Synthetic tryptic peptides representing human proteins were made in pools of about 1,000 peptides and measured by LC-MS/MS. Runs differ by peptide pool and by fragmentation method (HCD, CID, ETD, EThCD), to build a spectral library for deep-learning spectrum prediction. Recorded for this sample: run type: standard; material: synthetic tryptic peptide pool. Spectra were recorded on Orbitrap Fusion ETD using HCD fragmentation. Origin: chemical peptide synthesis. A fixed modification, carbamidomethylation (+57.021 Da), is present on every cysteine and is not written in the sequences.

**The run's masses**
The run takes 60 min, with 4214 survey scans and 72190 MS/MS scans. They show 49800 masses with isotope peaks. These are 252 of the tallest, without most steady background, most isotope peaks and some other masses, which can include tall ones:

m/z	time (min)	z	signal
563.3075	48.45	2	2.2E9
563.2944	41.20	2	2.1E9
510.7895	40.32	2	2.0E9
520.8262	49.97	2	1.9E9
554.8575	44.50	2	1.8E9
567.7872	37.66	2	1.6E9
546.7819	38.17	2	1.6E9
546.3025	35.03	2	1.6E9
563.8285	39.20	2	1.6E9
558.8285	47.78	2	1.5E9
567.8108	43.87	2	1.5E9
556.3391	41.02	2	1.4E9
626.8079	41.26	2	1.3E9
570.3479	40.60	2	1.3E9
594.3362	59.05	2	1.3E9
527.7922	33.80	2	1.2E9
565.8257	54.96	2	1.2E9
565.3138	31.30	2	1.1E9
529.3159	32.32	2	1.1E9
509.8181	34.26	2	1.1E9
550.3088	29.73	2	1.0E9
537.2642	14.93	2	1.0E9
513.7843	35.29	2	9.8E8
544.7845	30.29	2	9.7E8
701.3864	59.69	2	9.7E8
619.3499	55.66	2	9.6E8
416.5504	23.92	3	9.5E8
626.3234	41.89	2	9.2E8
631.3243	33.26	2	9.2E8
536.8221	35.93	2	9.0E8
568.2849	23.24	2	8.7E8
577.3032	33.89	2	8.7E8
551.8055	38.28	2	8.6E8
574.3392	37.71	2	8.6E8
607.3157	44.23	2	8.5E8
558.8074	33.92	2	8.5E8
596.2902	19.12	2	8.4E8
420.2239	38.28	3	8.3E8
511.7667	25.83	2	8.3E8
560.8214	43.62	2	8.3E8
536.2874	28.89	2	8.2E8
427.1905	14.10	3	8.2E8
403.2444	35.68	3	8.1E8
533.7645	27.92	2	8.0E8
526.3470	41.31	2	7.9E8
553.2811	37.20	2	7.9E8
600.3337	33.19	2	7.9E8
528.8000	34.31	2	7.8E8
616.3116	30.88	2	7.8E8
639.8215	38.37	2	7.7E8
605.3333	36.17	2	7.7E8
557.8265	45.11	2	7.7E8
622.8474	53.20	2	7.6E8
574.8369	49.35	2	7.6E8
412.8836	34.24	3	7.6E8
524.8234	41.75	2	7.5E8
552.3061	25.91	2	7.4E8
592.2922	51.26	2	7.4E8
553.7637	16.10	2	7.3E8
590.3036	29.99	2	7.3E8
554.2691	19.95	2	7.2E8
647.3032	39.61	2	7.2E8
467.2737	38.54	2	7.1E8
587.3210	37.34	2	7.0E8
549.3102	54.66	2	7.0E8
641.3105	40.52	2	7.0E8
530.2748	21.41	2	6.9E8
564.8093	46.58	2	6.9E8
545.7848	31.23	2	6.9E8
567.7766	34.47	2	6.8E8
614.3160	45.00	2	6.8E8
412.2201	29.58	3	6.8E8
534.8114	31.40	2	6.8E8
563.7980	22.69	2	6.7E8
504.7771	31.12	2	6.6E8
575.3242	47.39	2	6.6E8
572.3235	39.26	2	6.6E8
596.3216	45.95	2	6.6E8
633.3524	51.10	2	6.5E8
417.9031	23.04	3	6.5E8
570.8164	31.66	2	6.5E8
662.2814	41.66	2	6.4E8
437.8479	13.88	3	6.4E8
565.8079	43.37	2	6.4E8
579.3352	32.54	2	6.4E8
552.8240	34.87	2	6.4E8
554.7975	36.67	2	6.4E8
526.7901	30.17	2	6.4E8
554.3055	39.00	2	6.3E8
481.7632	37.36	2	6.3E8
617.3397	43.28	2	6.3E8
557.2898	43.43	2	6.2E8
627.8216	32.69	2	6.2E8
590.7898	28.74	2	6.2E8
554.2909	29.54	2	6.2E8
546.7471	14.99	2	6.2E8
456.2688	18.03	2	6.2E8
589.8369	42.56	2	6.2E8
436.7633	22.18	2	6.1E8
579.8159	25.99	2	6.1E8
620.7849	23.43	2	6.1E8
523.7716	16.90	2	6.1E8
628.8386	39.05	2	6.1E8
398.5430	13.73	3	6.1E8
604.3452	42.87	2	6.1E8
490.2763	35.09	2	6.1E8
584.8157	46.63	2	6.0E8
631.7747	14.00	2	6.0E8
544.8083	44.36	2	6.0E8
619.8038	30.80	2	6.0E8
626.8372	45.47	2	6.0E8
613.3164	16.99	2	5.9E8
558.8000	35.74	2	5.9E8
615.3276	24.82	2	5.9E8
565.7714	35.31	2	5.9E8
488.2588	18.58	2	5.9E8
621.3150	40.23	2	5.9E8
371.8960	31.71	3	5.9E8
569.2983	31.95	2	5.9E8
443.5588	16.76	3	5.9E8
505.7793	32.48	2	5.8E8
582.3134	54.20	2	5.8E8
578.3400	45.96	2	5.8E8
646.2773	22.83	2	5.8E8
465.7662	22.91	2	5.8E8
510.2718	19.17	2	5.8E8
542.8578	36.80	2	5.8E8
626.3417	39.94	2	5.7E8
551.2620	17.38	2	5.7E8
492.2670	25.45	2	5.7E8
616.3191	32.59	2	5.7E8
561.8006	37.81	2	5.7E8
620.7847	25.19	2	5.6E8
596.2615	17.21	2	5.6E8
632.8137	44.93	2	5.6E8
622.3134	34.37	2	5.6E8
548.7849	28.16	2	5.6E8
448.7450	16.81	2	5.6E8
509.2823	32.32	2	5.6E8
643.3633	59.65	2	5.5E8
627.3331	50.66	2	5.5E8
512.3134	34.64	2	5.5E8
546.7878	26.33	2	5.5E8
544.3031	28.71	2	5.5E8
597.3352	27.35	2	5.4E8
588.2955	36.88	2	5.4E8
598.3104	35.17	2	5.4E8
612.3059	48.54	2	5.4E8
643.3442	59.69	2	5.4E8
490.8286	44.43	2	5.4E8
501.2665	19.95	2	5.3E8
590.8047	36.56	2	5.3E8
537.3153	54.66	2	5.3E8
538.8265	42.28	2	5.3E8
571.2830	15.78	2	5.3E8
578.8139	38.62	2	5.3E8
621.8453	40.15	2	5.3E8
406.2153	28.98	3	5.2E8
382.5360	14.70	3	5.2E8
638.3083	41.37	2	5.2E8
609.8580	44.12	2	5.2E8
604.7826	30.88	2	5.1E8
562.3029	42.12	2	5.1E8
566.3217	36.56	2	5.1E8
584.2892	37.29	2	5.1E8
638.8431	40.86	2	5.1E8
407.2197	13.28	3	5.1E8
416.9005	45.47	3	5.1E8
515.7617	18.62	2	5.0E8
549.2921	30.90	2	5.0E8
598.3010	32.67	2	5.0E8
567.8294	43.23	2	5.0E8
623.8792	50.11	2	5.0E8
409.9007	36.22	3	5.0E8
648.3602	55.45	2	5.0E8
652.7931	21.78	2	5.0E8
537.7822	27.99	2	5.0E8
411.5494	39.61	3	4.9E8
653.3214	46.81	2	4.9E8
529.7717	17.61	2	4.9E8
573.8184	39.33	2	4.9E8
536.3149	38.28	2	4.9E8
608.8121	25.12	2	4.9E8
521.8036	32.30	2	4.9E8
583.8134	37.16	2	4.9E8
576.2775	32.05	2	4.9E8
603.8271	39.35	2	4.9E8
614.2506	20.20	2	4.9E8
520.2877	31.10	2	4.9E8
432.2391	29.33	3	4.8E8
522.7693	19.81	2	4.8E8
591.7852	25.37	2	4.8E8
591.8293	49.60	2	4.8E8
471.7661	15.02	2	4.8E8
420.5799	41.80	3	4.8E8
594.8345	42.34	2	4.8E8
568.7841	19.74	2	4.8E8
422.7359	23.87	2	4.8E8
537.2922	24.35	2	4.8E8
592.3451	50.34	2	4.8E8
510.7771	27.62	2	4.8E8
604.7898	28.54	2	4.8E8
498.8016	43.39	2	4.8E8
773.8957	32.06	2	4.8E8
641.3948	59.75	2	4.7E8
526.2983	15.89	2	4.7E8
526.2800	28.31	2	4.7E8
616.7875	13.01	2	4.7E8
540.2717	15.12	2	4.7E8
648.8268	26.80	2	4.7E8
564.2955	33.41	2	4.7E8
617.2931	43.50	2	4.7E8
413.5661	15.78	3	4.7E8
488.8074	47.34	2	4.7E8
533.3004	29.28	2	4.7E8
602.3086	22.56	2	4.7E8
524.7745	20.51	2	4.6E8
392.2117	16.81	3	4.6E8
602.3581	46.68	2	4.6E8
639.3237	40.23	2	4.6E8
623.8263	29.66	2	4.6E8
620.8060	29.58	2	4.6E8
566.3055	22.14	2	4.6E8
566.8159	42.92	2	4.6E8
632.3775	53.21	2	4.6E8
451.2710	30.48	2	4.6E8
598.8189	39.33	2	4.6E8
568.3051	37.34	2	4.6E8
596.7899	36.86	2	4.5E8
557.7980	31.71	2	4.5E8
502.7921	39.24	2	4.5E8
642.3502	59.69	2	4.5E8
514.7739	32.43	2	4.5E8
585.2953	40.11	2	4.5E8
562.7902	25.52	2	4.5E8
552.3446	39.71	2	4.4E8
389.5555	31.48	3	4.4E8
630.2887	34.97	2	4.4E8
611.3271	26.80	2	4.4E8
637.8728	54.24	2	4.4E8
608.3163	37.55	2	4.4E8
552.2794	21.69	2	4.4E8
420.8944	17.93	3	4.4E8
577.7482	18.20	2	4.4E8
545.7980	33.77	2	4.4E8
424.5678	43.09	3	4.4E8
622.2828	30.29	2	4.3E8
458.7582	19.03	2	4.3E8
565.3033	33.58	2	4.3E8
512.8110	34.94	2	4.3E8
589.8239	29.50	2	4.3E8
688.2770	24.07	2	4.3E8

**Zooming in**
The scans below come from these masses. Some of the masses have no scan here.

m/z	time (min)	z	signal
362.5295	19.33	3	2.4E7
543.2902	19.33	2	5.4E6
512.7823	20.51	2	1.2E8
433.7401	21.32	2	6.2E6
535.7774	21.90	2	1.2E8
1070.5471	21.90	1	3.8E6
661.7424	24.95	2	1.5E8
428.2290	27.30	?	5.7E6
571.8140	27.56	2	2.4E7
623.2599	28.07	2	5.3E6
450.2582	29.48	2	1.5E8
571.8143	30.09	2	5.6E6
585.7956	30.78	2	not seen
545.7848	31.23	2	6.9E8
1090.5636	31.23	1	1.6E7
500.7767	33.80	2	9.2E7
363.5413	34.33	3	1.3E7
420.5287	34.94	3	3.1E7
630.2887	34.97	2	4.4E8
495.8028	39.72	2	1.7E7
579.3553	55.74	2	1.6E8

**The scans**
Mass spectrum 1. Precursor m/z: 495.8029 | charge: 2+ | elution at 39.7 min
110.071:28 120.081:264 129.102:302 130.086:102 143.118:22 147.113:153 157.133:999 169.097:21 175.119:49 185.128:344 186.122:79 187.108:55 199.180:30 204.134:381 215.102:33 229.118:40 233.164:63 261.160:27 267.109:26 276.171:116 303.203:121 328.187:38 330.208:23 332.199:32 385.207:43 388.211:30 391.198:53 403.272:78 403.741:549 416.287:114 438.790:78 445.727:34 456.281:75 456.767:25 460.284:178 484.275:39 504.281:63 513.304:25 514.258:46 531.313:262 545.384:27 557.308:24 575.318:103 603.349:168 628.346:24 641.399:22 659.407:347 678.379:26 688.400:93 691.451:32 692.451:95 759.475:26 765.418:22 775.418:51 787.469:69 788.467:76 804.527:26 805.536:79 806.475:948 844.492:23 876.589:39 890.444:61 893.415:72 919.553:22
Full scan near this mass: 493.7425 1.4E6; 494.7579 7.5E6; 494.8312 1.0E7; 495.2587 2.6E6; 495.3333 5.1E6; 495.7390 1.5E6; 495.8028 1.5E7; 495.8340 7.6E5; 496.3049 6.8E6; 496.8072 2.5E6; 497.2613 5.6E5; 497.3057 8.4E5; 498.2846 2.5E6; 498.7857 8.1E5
Peaks accounted for:
y1 +K	147.113
y2 +G	204.134
y3 +V	303.203
y4 +L	416.287
y5 +D	531.313
y6 +K	659.407
y6^2+	330.208
y7 +F	806.475
y7^2+	403.741
y8 +I	919.553
b2 +AI	185.128
b3 +F	332.199
b5 +KD	575.318
b6 +L	688.400
b7 +V	787.469
b8 +G	844.492
y1-H2O	129.102
y1-NH3	130.086
y2-H2O	186.122
y2-NH3	187.108
y5-H2O	513.304
y6-H2O	641.399
y7-H2O	788.467
b5-H2O	557.308
a2	157.133
a7	759.475
int(DL)	229.118
int(IF-CO)	233.164
int(IF)	261.160
int(FK)	276.171
int(DLV)	328.187
int(DLVG)	385.207
int(FKD)	391.198
int(KDLV)	456.281
int(IFKD)	504.281
imm F	120.081
Hits: {"AIFKDLVGK": "99%"}

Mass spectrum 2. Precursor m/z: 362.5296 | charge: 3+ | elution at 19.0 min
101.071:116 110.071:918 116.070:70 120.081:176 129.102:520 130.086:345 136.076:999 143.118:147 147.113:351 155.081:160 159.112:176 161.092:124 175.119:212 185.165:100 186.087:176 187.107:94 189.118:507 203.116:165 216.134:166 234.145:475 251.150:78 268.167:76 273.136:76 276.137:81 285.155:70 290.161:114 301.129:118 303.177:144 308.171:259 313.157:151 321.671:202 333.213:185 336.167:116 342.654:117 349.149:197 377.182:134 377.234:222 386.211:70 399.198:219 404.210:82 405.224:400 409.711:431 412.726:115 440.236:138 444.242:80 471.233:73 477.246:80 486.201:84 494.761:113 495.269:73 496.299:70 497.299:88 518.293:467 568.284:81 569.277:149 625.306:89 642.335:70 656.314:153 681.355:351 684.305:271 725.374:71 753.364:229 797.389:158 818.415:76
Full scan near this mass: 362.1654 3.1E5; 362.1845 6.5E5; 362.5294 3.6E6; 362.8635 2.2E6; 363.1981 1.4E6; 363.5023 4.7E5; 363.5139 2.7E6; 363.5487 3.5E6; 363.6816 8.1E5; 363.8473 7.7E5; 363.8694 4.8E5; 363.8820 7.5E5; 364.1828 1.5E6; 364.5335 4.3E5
Peaks accounted for:
y1 +K	147.113
y2 +S	234.145
y3 +V	333.213
y5 +GQ	518.293
y6 +Y	681.355
y7 +H	818.415
y7^2+	409.711
y9^2+ +GI	494.761
b2 +PG	155.081
b3 +I	268.167
b4 +H	405.224
b4^2+	203.116
b5 +Y	568.284
b6 +G	625.306
b6^2+	313.157
b7 +Q	753.364
y1-H2O	129.102
y1-NH3	130.086
y2-H2O	216.134
y4-NH3	444.242
a4	377.234
a7	725.374
int(VS-CO)	159.112
int(GQ)	186.087
int(VS)	187.107
int(IH)	251.150
int(HY-CO)	273.136
int(GQV)	285.155
int(HY)	301.129
int(GIH)	308.171
int(YGQ)	349.149
int(GIHY)	471.233
int(HYGQ)	486.201
imm Q	101.071
imm H	110.071
imm Y	136.076
y9^2+ isotope	495.269
Hits: {"PGIHYGQVSK": "90%"}

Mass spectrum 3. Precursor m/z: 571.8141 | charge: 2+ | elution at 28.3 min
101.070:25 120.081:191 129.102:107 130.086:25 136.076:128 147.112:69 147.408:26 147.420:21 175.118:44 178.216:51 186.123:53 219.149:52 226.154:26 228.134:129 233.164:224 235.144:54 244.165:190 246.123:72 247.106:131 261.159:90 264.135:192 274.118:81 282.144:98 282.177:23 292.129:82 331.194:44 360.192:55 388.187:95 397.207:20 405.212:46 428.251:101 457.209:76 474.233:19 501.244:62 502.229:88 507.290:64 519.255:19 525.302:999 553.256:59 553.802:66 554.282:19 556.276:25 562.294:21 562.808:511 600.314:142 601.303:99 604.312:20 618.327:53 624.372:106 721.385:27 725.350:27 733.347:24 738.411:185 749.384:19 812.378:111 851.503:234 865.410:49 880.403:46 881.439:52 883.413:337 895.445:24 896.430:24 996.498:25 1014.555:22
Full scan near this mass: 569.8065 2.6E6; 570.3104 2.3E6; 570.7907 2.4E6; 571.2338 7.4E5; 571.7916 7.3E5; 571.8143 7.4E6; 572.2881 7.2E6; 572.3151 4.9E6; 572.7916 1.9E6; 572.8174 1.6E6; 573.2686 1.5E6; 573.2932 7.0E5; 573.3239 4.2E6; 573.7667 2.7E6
Peaks accounted for:
y1 +K	147.112
y2 +P	244.165
y3 +S	331.194
y4 +P	428.251
y5 +P	525.302
y6 +V	624.372
y7 +N	738.411
y8 +L	851.503
y9 +Y	1014.555
b2 +QY	292.129
b3 +L	405.212
b4 +N	519.255
b5 +V	618.327
b9	996.498
y1-H2O	129.102
y1-NH3	130.086
y2-H2O	226.154
y5-H2O	507.290
y7-NH3	721.385
b2-H2O	274.118
b3-NH3	388.187
b4-H2O	501.244
b4-NH3	502.229
b5-H2O	600.314
b5-NH3	601.303
b8-H2O	881.439
a1	101.070
a2	264.135
parent-H2O^2+	562.808
int(LN)	228.134
int(PPS)	282.144
imm Y	136.076
Hits: {"QYLNVPPSPK": "99%"}

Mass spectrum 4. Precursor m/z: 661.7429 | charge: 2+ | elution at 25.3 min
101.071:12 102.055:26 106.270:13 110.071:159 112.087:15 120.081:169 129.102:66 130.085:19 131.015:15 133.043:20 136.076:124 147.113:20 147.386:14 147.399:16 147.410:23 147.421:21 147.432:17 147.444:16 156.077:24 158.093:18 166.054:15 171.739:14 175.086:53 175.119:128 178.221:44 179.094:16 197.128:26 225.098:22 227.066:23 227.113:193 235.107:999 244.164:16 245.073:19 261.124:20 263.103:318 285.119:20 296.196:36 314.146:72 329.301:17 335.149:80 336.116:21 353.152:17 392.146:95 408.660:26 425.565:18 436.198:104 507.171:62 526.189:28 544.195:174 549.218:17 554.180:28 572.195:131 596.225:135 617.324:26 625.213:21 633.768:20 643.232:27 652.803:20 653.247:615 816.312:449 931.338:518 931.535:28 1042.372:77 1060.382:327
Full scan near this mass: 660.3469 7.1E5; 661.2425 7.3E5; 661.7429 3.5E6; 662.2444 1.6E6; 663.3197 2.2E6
Peaks accounted for:
y1 +R	175.119
y2 +C	335.149
y3 +T	436.198
y4 +C	596.225
y5 +G	653.247
y6 +Y	816.312
y6^2+	408.660
y7 +D	931.338
y8 +E	1060.382
b2 +DF	263.103
b3 +E	392.146
b4 +D	507.171
y1-NH3	158.093
y8-H2O	1042.372
a2	235.107
int(ED-H2O)	227.066
int(ED)	245.073
int(DYG)	336.116
imm E	102.055
imm R-NH3	112.087
imm F	120.081
imm C(cam)	133.043
imm Y	136.076
Hits: {"DFEDYGCTCR": "99%"}

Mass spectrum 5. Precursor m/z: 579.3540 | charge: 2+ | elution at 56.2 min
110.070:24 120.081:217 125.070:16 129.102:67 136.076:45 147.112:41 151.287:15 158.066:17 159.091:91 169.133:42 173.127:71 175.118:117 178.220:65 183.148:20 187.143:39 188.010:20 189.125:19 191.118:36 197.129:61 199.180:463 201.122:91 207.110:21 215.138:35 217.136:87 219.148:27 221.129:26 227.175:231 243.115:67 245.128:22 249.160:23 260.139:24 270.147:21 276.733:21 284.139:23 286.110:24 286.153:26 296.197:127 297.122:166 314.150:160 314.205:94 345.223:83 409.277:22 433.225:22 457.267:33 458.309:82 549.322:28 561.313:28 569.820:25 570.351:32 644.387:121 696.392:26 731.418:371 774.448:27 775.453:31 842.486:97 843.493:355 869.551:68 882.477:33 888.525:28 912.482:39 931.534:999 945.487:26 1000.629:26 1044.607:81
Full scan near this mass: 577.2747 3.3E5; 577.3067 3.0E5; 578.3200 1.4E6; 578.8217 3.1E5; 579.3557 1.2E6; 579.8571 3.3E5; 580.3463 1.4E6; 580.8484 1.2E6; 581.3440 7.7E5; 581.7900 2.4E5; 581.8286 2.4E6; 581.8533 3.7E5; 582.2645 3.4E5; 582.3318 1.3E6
Peaks accounted for: none
Hits: unassigned

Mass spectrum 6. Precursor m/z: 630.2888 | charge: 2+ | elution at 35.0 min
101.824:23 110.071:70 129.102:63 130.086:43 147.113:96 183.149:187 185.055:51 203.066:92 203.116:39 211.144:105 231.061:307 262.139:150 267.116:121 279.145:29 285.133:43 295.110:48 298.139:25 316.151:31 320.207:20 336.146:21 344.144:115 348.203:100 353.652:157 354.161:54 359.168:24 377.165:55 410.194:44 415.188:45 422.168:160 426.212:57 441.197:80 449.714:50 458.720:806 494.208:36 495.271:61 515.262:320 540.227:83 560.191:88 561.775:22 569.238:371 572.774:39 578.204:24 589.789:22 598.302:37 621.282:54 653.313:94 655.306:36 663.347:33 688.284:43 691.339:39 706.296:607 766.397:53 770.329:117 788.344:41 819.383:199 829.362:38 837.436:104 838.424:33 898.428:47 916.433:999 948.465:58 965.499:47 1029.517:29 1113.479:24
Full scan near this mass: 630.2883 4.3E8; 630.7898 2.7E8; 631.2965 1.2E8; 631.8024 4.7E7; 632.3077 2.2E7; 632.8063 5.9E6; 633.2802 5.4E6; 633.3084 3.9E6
Peaks accounted for:
y1 +K	147.113
y2 +D	262.139
y3 +C	422.168
y4 +F	569.238
y5 +H	706.296
y5^2+	353.652
y6 +I	819.383
y6^2+	410.194
y7 +P	916.433
y7^2+	458.720
y8 +L	1029.517
y8^2+	515.262
y9^2+ +D	572.774
b2 +DD	231.061
b3 +L	344.144
b4 +P	441.197
b6 +IH	691.339
y1-H2O	129.102
y1-NH3	130.086
y5-H2O	688.284
y7-H2O	898.428
y7-H2O^2+	449.714
a2	203.066
a3	316.151
a6	663.347
parent-H2O^2+	621.282
int(LP-CO)	183.149
int(LP)	211.144
int(HF)	285.133
int(PIH)	348.203
int(PIHF)	495.271
int(HFCD)	560.191
int(PIHFC)	655.306
int(PIHFCD)	770.329
imm H	110.071
Hits: {"DDLPIHFCDK": "99%"}
Looks chimeric with: M(+15.99)FQAILYDDK/2 at m/z 630.30, with b2 295.110, y3 377.165, b4 494.208, y4 540.227, y5 653.313, y6 766.397, y7 837.436, y8 965.499, b9 1113.479

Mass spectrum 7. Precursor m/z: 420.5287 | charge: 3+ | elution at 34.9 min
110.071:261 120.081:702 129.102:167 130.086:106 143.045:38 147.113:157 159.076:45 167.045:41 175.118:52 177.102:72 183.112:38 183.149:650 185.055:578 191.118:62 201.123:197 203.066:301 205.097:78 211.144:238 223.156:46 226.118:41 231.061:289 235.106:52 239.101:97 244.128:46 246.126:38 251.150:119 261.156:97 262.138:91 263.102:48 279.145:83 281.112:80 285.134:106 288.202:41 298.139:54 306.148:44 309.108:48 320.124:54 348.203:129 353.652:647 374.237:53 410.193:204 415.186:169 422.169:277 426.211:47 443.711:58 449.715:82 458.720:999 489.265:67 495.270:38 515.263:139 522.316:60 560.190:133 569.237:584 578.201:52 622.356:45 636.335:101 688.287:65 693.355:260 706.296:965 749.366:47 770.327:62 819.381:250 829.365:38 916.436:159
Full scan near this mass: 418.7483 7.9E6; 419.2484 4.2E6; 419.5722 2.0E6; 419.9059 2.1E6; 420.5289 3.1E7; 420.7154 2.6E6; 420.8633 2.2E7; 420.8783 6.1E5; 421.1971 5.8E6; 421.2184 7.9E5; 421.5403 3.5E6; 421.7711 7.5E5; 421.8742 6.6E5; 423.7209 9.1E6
The same neutral mass as scan 6, in a different charge state and at about the same time. Recurring here: scan 6's y4, y5, y5^2+, y6, y6^2+, y7, y7^2+ and y8^2+.
Peaks accounted for:
y1 +K	147.113
y2 +D	262.138
y3 +C	422.169
y4 +F	569.237
y5 +H	706.296
y5^2+	353.652
y6 +I	819.381
y6^2+	410.193
y7 +P	916.436
y7^2+	458.720
y7^3+	306.148
y8^2+ +L	515.263
b2 +DD	231.061
y1-H2O	129.102
y1-NH3	130.086
y2-H2O	244.128
y5-H2O	688.287
y7-H2O^2+	449.715
a2	203.066
int(LP-CO)	183.149
int(LP)	211.144
int(IH-CO)	223.156
int(IH)	251.150
int(HF)	285.134
int(PIH)	348.203
int(PIHF)	495.270
int(HFCD)	560.190
int(PIHFCD)	770.327
imm H	110.071
imm F	120.081
Hits: {"DDLPIHFCDK": "99%"}

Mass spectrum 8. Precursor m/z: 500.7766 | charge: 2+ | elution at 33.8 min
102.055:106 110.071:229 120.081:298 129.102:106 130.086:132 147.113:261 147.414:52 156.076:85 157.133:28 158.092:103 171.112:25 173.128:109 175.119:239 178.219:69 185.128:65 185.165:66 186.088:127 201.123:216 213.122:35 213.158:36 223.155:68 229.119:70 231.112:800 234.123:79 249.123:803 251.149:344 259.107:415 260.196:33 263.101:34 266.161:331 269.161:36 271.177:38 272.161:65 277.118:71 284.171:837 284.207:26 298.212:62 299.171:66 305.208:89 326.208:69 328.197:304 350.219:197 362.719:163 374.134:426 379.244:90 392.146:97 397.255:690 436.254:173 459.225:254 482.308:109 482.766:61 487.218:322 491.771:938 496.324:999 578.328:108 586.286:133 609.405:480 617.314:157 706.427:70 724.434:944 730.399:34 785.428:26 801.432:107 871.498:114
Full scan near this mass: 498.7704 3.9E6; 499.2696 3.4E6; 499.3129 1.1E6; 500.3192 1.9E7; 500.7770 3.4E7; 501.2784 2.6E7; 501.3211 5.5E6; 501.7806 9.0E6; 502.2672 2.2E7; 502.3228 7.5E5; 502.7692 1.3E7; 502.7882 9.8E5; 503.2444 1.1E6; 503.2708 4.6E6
Peaks accounted for:
y1 +K	147.113
y2 +H	284.171
y3 +L	397.255
y4 +V	496.324
y5 +L	609.405
y5^2+	305.208
y6 +D	724.434
y6^2+	362.719
y7 +F	871.498
y7^2+	436.254
b2 +EF	277.118
b3 +D	392.146
y1-H2O	129.102
y1-NH3	130.086
y2-H2O	266.161
y3-H2O	379.244
y6-H2O	706.427
b2-H2O	259.107
b3-H2O	374.134
b4-H2O	487.218
b5-H2O	586.286
a1	102.055
a2	249.123
parent-H2O^2+	491.771
int(LV-CO)	185.165
int(DL-CO)	201.123
int(LV)	213.158
int(LH-CO)	223.155
int(DL)	229.119
int(LH)	251.149
int(FD)	263.101
int(VLH)	350.219
imm H	110.071
imm F	120.081
Hits: {"EFDLVLHK": "99%"}

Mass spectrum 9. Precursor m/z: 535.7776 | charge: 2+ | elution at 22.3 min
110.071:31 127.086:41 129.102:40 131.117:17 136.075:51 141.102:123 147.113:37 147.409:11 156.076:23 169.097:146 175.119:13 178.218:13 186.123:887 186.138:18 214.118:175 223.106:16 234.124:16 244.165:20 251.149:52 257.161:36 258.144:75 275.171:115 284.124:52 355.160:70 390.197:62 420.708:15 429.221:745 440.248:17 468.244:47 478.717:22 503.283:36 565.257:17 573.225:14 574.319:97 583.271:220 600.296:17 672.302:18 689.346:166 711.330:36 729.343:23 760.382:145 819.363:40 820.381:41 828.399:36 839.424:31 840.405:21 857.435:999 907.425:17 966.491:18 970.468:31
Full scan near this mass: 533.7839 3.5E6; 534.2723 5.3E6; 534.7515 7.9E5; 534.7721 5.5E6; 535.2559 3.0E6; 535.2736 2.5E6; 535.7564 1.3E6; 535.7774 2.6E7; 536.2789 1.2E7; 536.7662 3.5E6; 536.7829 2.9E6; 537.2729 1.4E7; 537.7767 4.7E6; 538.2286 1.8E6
Peaks accounted for:
y1 +K	147.113
y2 +Q	275.171
y3 +D	390.197
y4 +L	503.283
y5 +A	574.319
y6 +D	689.346
y7 +A	760.382
y8 +P	857.435
y8^2+	429.221
b2 +NV	214.118
y1-H2O	129.102
y2-H2O	257.161
y2-NH3	258.144
y8-H2O	839.424
y8-NH3	840.405
y8-NH3^2+	420.708
a2	186.123
int(PA-CO)	141.102
int(PA)	169.097
int(PAD)	284.124
int(PADA)	355.160
int(PADAL)	468.244
int(PADALD)	583.271
Hits: {"NVPADALDQK": "99%"}

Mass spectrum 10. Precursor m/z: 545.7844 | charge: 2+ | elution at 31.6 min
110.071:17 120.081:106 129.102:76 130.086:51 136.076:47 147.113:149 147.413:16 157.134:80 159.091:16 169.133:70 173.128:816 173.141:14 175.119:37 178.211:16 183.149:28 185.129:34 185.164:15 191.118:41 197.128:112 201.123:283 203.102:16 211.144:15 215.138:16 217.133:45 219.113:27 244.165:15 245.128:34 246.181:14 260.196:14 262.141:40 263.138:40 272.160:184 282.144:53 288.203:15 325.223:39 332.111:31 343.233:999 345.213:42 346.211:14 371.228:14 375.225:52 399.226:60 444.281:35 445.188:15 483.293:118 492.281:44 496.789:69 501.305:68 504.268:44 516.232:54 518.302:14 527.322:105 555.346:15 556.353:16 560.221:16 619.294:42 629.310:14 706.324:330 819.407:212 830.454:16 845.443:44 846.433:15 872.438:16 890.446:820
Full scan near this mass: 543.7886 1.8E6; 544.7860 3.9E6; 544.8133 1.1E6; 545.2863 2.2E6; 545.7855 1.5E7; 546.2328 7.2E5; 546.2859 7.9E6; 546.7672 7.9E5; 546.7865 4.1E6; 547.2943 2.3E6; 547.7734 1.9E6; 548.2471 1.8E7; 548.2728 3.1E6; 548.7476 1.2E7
Peaks accounted for:
y1 +K	147.113
y2 +D	262.141
y3 +L	375.225
y4 +E	504.268
y5 +D	619.294
y6 +S	706.324
y7 +I	819.407
y8 +A	890.446
b2 +SI	201.123
b3 +A	272.160
y1-H2O	129.102
y1-NH3	130.086
y8-H2O	872.438
a2	173.128
a3	244.165
int(IA-CO)	157.134
int(IA)	185.129
int(SDE)	332.111
int(ISDE)	445.188
Hits: {"SIAISDELDK": "99%"}

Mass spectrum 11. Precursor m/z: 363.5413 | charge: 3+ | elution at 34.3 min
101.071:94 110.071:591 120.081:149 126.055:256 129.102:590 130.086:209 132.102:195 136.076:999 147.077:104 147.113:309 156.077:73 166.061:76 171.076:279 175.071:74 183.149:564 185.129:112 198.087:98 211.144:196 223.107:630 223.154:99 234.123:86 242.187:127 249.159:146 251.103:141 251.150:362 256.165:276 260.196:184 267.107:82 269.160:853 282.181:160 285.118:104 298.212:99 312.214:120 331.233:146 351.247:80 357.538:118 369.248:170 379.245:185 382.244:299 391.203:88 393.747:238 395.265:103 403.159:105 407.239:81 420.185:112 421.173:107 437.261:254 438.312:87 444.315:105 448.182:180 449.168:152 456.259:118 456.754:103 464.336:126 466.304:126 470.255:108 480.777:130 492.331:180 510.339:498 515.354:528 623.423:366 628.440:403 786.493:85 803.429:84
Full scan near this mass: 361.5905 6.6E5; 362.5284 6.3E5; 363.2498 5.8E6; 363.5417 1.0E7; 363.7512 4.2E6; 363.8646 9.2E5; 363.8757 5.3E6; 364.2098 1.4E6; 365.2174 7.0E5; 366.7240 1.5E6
Peaks accounted for:
y1 +L	132.102
y2 +H	269.160
y3 +I	382.244
y4 +K	510.339
y5 +L	623.423
y5^2+	312.214
y6 +Y	786.493
y6^2+	393.747
y7^2+ +S	437.261
y8^2+ +S	480.777
y2-H2O	251.150
y4-H2O	492.331
b2-H2O	198.087
b3-H2O	285.118
b4-H2O	448.182
b4-NH3	449.168
b7-NH3	803.429
b8-H2O^2+	470.255
a1	101.071
parent-H2O^3+	357.538
int(SS-CO)	147.077
int(SS)	175.071
int(SY-CO)	223.107
int(LK)	242.187
int(SY)	251.103
int(KIH)	379.245
imm H	110.071
imm Y	136.076
Hits: {"QSSYLKIHL": "99%"}

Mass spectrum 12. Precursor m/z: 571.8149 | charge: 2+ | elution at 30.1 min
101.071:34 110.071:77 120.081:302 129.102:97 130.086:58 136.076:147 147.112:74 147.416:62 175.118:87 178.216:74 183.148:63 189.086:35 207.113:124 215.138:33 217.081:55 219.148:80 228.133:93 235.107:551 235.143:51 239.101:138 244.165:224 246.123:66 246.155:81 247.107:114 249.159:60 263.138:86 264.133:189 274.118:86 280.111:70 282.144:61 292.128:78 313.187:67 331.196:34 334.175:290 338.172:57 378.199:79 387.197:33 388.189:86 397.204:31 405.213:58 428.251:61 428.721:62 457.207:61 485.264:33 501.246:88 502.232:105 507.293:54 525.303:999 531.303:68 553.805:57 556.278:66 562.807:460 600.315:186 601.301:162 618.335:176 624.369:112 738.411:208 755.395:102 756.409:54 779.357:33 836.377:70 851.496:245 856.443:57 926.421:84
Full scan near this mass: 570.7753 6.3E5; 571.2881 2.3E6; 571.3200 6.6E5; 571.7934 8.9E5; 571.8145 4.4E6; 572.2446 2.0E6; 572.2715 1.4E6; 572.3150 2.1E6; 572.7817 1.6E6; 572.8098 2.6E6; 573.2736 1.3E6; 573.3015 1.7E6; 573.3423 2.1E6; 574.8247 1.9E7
Same precursor as scan 3, but 2 min later. Recurring here: that scan's y1, y2, y3, y4, y5, y6, y7 and y8.
Peaks accounted for:
y1 +K	147.112
y2 +P	244.165
y3 +S	331.196
y4 +P	428.251
y5 +P	525.303
y6 +V	624.369
y7 +N	738.411
y8 +L	851.496
b2 +QY	292.128
b3 +L	405.213
y1-H2O	129.102
y1-NH3	130.086
y3-H2O	313.187
y5-H2O	507.293
b2-H2O	274.118
b3-H2O	387.197
b3-NH3	388.189
b4-H2O	501.246
b4-NH3	502.232
b5-H2O	600.315
b5-NH3	601.301
a1	101.071
a2	264.133
parent-H2O^2+	562.807
int(LN)	228.133
int(PPS)	282.144
imm Y	136.076
Hits: {"QYLNVPPSPK": "99%"}

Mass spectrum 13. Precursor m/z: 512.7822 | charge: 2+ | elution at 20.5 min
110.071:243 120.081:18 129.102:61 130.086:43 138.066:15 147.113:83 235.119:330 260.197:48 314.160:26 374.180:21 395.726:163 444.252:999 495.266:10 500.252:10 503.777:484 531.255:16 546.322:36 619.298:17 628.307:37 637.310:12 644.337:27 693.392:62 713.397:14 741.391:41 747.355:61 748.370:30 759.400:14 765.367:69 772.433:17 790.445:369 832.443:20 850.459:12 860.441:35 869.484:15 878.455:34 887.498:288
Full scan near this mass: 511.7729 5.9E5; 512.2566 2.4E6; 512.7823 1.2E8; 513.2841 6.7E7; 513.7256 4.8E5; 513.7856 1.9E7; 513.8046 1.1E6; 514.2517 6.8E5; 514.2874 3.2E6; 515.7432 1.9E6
Peaks accounted for:
y1 +K	147.113
y2 +I	260.197
y5 +GTQ	546.322
y6 +F	693.392
y7 +P	790.445
y7^2+	395.726
y8 +P	887.498
y8^2+	444.252
b2 +HP	235.119
b6	637.310
b7 +Q	765.367
b8 +I	878.455
y1-H2O	129.102
y1-NH3	130.086
y7-H2O	772.433
y8-H2O	869.484
b3-H2O	314.160
b6-H2O	619.298
b7-H2O	747.355
b7-H2O^2+	374.180
b8-H2O	860.441
a8	850.459
parent-H2O^2+	503.777
int(PPFGT)	500.252
int(PFGTQ)	531.255
int(PPFGTQ)	628.307
int(PFGTQI)	644.337
imm H	110.071
imm F	120.081
b7-H2O isotope	748.370
Hits: {"HPPFGTQIK": "99%"}

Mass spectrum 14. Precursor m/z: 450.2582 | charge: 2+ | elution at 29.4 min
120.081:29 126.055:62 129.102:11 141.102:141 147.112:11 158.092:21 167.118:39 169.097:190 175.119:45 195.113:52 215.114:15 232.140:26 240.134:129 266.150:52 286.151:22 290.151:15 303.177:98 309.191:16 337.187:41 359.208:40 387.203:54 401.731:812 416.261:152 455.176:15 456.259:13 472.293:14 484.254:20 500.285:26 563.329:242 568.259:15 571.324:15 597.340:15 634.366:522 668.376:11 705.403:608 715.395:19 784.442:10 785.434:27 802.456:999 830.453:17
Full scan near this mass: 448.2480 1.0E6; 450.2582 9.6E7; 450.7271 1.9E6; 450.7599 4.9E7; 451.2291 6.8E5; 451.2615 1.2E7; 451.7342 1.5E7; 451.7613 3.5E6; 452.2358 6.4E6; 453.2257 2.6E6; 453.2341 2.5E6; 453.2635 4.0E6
Peaks accounted for:
y1 +R	175.119
y2 +G	232.140
y3 +A	303.177
y4 +L	416.261
y5 +F	563.329
y6 +A	634.366
y7 +A	705.403
y8 +P	802.456
y8^2+	401.731
b2 +PP	195.113
b3 +A	266.150
b4 +A	337.187
b5 +F	484.254
b6 +L	597.340
b7 +A	668.376
y1-NH3	158.092
y2-NH3	215.114
y3-NH3	286.151
y8-NH3	785.434
a2	167.118
a4	309.191
a5	456.259
int(PA-CO)	141.102
int(PA)	169.097
int(PAA)	240.134
int(AAF)	290.151
int(PAAF)	387.203
int(PAAFL)	500.285
int(PAAFLA)	571.324
imm F	120.081
Hits: {"PPAAFLAGR": "99%"}

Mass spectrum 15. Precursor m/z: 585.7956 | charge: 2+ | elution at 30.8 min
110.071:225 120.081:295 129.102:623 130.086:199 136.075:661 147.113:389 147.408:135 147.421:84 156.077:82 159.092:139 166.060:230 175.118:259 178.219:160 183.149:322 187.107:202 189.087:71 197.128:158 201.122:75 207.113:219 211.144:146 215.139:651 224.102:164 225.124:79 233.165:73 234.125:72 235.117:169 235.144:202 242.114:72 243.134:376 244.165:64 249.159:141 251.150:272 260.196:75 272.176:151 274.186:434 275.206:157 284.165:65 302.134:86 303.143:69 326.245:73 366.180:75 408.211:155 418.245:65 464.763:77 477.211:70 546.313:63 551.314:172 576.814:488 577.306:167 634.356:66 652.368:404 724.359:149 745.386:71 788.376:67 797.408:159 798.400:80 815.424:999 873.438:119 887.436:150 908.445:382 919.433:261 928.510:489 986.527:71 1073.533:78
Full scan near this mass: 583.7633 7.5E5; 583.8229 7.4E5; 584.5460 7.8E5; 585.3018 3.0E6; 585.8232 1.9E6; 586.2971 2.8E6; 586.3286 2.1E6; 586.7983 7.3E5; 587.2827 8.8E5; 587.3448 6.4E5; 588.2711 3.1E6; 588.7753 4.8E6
Peaks accounted for: none
Hits: no reliable match

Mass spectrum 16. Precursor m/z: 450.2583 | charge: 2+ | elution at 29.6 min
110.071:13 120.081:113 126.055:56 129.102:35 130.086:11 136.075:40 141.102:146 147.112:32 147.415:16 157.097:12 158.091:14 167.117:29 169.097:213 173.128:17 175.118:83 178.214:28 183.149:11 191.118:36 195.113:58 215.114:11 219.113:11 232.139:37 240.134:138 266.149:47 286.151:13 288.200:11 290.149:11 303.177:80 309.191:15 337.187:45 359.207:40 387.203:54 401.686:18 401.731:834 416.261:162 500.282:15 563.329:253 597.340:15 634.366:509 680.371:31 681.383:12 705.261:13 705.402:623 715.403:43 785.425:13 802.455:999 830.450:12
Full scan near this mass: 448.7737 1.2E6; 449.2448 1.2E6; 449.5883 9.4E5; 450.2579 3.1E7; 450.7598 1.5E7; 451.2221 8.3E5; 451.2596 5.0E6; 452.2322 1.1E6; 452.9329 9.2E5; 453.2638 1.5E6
Same precursor as scan 14 and at about the same time. Shared peaks include that scan's y2, y3, y4, y5, y6, y7, y8 and y8^2+.
Peaks accounted for:
y1 +R	175.118
y2 +G	232.139
y3 +A	303.177
y4 +L	416.261
y5 +F	563.329
y6 +A	634.366
y7 +A	705.402
y8 +P	802.455
y8^2+	401.731
b2 +PP	195.113
b3 +A	266.149
b4 +A	337.187
b6 +FL	597.340
y1-NH3	158.091
y2-NH3	215.114
y3-NH3	286.151
y8-NH3	785.425
a2	167.117
a4	309.191
int(PA-CO)	141.102
int(PA)	169.097
int(AF-CO)	191.118
int(AF)	219.113
int(PAA)	240.134
int(AAF)	290.149
int(PAAF)	387.203
int(PAAFL)	500.282
imm F	120.081
Hits: {"PPAAFLAGR": "99%"}

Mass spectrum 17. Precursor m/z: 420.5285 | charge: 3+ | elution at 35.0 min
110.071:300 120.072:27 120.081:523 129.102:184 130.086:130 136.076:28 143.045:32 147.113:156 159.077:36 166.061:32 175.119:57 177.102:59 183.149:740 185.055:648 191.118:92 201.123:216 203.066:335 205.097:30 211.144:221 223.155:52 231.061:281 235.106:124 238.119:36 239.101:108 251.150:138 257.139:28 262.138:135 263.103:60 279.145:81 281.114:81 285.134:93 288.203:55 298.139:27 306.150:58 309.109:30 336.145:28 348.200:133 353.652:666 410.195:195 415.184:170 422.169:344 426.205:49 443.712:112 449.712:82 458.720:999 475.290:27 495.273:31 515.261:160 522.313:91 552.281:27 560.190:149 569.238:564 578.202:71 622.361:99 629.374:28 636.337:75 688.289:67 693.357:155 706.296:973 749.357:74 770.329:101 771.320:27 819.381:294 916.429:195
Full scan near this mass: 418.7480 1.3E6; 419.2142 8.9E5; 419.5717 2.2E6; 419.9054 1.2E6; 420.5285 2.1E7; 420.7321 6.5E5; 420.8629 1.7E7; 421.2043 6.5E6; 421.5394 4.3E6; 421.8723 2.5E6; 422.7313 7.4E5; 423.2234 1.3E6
Same precursor as scan 7 and at about the same time. The peaks in common include scan 7's y5, y5^2+, y6, y6^2+, y7, y7^2+, y7^3+ and y8^2+.
Peaks accounted for:
y1 +K	147.113
y2 +D	262.138
y3 +C	422.169
y4 +F	569.238
y5 +H	706.296
y5^2+	353.652
y6 +I	819.381
y6^2+	410.195
y7 +P	916.429
y7^2+	458.720
y7^3+	306.150
y8^2+ +L	515.261
b2 +DD	231.061
y1-H2O	129.102
y1-NH3	130.086
y5-H2O	688.289
y7-H2O^2+	449.712
a2	203.066
int(LP-CO)	183.149
int(LP)	211.144
int(IH-CO)	223.155
int(IH)	251.150
int(HF-CO)	257.139
int(HF)	285.134
int(PIH)	348.200
int(PIHF)	495.273
int(HFCD)	560.190
int(PIHFCD)	770.329
imm H	110.071
imm F	120.081
int(PIHFCD) isotope	771.320
Hits: {"DDLPIHFCDK": "99%"}

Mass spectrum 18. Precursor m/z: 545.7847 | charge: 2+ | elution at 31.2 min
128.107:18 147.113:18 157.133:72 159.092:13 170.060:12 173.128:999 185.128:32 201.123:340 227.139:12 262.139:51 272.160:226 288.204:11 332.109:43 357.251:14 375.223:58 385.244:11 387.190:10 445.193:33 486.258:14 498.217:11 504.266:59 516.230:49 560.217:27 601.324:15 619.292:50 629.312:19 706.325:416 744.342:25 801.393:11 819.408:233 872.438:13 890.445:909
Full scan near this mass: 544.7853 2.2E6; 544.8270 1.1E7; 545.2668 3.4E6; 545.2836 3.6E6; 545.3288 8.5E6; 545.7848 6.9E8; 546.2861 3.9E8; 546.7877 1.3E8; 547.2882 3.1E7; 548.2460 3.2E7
The same precursor as scan 10 and at about the same time. The peaks in common include that scan's y1, y2, y3, y4, y5, y6, y7 and y8.
Peaks accounted for:
y1 +K	147.113
y2 +D	262.139
y3 +L	375.223
y4 +E	504.266
y5 +D	619.292
y6 +S	706.325
y7 +I	819.408
y8 +A	890.445
b2 +SI	201.123
b3 +A	272.160
b4 +I	385.244
y4-H2O	486.258
y7-H2O	801.393
y8-H2O	872.438
a2	173.128
a4	357.251
int(IA-CO)	157.133
int(IA)	185.128
int(SDE)	332.109
int(AISD)	387.190
int(ISDE)	445.193
Hits: {"SIAISDELDK": "99%"}

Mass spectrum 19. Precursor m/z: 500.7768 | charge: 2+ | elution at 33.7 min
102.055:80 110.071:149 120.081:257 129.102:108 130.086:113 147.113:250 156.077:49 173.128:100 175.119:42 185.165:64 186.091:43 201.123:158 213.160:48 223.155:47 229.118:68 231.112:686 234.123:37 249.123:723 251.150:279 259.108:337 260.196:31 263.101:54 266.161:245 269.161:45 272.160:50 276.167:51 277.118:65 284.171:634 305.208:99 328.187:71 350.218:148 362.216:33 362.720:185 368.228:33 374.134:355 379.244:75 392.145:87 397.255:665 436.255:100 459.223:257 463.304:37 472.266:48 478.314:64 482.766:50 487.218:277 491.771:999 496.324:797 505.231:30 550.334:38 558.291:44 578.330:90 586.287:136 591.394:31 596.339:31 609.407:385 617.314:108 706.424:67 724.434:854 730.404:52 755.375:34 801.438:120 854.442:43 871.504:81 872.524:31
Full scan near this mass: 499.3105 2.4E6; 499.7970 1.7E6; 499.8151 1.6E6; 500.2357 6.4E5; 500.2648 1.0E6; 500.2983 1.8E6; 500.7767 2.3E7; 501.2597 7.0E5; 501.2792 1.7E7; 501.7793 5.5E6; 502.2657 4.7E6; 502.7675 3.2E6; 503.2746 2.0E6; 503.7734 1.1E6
Same precursor as scan 8 and at about the same time. The peaks in common include scan 8's y3, y4, y5, y5^2+, y6, y6^2+, y7 and y7^2+.
Peaks accounted for:
y1 +K	147.113
y2 +H	284.171
y3 +L	397.255
y4 +V	496.324
y5 +L	609.407
y5^2+	305.208
y6 +D	724.434
y6^2+	362.720
y7 +F	871.504
y7^2+	436.255
b2 +EF	277.118
b3 +D	392.145
b4 +L	505.231
b7 +VLH	854.442
y1-H2O	129.102
y1-NH3	130.086
y2-H2O	266.161
y3-H2O	379.244
y4-H2O	478.314
y6-H2O	706.424
b2-H2O	259.108
b3-H2O	374.134
b4-H2O	487.218
b5-H2O	586.287
a1	102.055
a2	249.123
parent-H2O^2+	491.771
int(LV-CO)	185.165
int(DL-CO)	201.123
int(LV)	213.160
int(LH-CO)	223.155
int(DL)	229.118
int(LH)	251.150
int(FD)	263.101
int(DLV)	328.187
int(VLH)	350.218
int(LVLH)	463.304
imm H	110.071
imm F	120.081
Hits: {"EFDLVLHK": "99%"}

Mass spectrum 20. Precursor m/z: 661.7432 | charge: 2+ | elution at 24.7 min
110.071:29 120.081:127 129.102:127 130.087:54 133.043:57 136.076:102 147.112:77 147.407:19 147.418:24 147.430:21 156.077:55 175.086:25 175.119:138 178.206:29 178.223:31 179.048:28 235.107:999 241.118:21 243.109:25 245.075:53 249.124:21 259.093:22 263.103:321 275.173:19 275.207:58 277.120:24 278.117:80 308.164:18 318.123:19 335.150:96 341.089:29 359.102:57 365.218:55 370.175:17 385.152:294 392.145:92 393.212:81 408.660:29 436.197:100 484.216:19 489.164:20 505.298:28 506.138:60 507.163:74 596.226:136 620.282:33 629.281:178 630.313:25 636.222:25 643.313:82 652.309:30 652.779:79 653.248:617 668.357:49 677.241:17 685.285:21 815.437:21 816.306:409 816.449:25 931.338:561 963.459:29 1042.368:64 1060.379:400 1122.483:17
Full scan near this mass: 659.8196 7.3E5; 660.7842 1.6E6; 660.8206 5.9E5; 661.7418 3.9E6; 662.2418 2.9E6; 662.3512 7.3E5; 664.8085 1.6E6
The same precursor as scan 4. Recurring here: that scan's y2, y3, y4, y5, y6, y6^2+, y7 and y8.
Peaks accounted for:
y1 +R	175.119
y2 +C	335.150
y3 +T	436.197
y4 +C	596.226
y5 +G	653.248
y6 +Y	816.306
y6^2+	408.660
y7 +D	931.338
y8 +E	1060.379
b2 +DF	263.103
b3 +E	392.145
y2-NH3	318.123
y5-NH3	636.222
y8-H2O	1042.368
b4-H2O	489.164
a2	235.107
int(ED)	245.075
int(FE-CO)	249.124
int(FE)	277.120
imm F	120.081
imm C(cam)	133.043
imm Y	136.076
Hits: {"DFEDYGCTCR": "99%"}

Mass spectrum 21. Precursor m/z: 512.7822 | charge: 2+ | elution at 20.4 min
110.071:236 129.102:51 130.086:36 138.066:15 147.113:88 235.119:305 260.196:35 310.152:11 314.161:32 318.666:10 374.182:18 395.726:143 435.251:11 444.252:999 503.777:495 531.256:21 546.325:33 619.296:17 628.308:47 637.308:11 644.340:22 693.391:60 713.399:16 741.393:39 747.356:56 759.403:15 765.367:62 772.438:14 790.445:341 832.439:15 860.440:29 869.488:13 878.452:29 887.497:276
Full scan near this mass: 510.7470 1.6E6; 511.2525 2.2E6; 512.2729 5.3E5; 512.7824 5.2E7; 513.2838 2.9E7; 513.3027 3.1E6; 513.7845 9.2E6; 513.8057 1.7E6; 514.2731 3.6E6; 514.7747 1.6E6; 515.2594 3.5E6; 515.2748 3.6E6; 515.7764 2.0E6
Same precursor as scan 13 and at about the same time. Recurring here: that scan's y1, y2, y5, y6, y7, y7^2+, y8 and y8^2+.
Peaks accounted for:
y1 +K	147.113
y2 +I	260.196
y5 +GTQ	546.325
y6 +F	693.391
y7 +P	790.445
y7^2+	395.726
y8 +P	887.497
y8^2+	444.252
b2 +HP	235.119
b6	637.308
b7 +Q	765.367
b8 +I	878.452
y1-H2O	129.102
y1-NH3	130.086
y7-H2O	772.438
y8-H2O	869.488
y8-H2O^2+	435.251
b3-H2O	314.161
b6-H2O	619.296
b6-H2O^2+	310.152
b7-H2O	747.356
b7-H2O^2+	374.182
b8-H2O	860.440
parent-H2O^2+	503.777
int(PFGTQ)	531.256
int(PPFGTQ)	628.308
int(PFGTQI)	644.340
imm H	110.071
Hits: {"HPPFGTQIK": "99%"}

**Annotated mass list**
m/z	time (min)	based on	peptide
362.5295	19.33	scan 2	PGIHYGQVSK
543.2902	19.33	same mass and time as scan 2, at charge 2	PGIHYGQVSK
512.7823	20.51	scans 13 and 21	HPPFGTQIK
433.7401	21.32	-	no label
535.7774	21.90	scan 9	NVPADALDQK
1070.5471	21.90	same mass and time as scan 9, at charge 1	NVPADALDQK
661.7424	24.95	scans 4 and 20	DFEDYGCTCR
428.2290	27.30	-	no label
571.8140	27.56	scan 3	QYLNVPPSPK
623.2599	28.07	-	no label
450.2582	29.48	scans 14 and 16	PPAAFLAGR
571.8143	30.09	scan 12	QYLNVPPSPK
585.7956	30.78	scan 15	no label
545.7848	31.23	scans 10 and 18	SIAISDELDK
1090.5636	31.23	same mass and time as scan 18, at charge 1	SIAISDELDK
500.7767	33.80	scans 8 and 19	EFDLVLHK
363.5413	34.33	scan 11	QSSYLKIHL
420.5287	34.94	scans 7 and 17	DDLPIHFCDK
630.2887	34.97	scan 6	DDLPIHFCDK
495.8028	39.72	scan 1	AIFKDLVGK
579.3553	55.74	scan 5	no label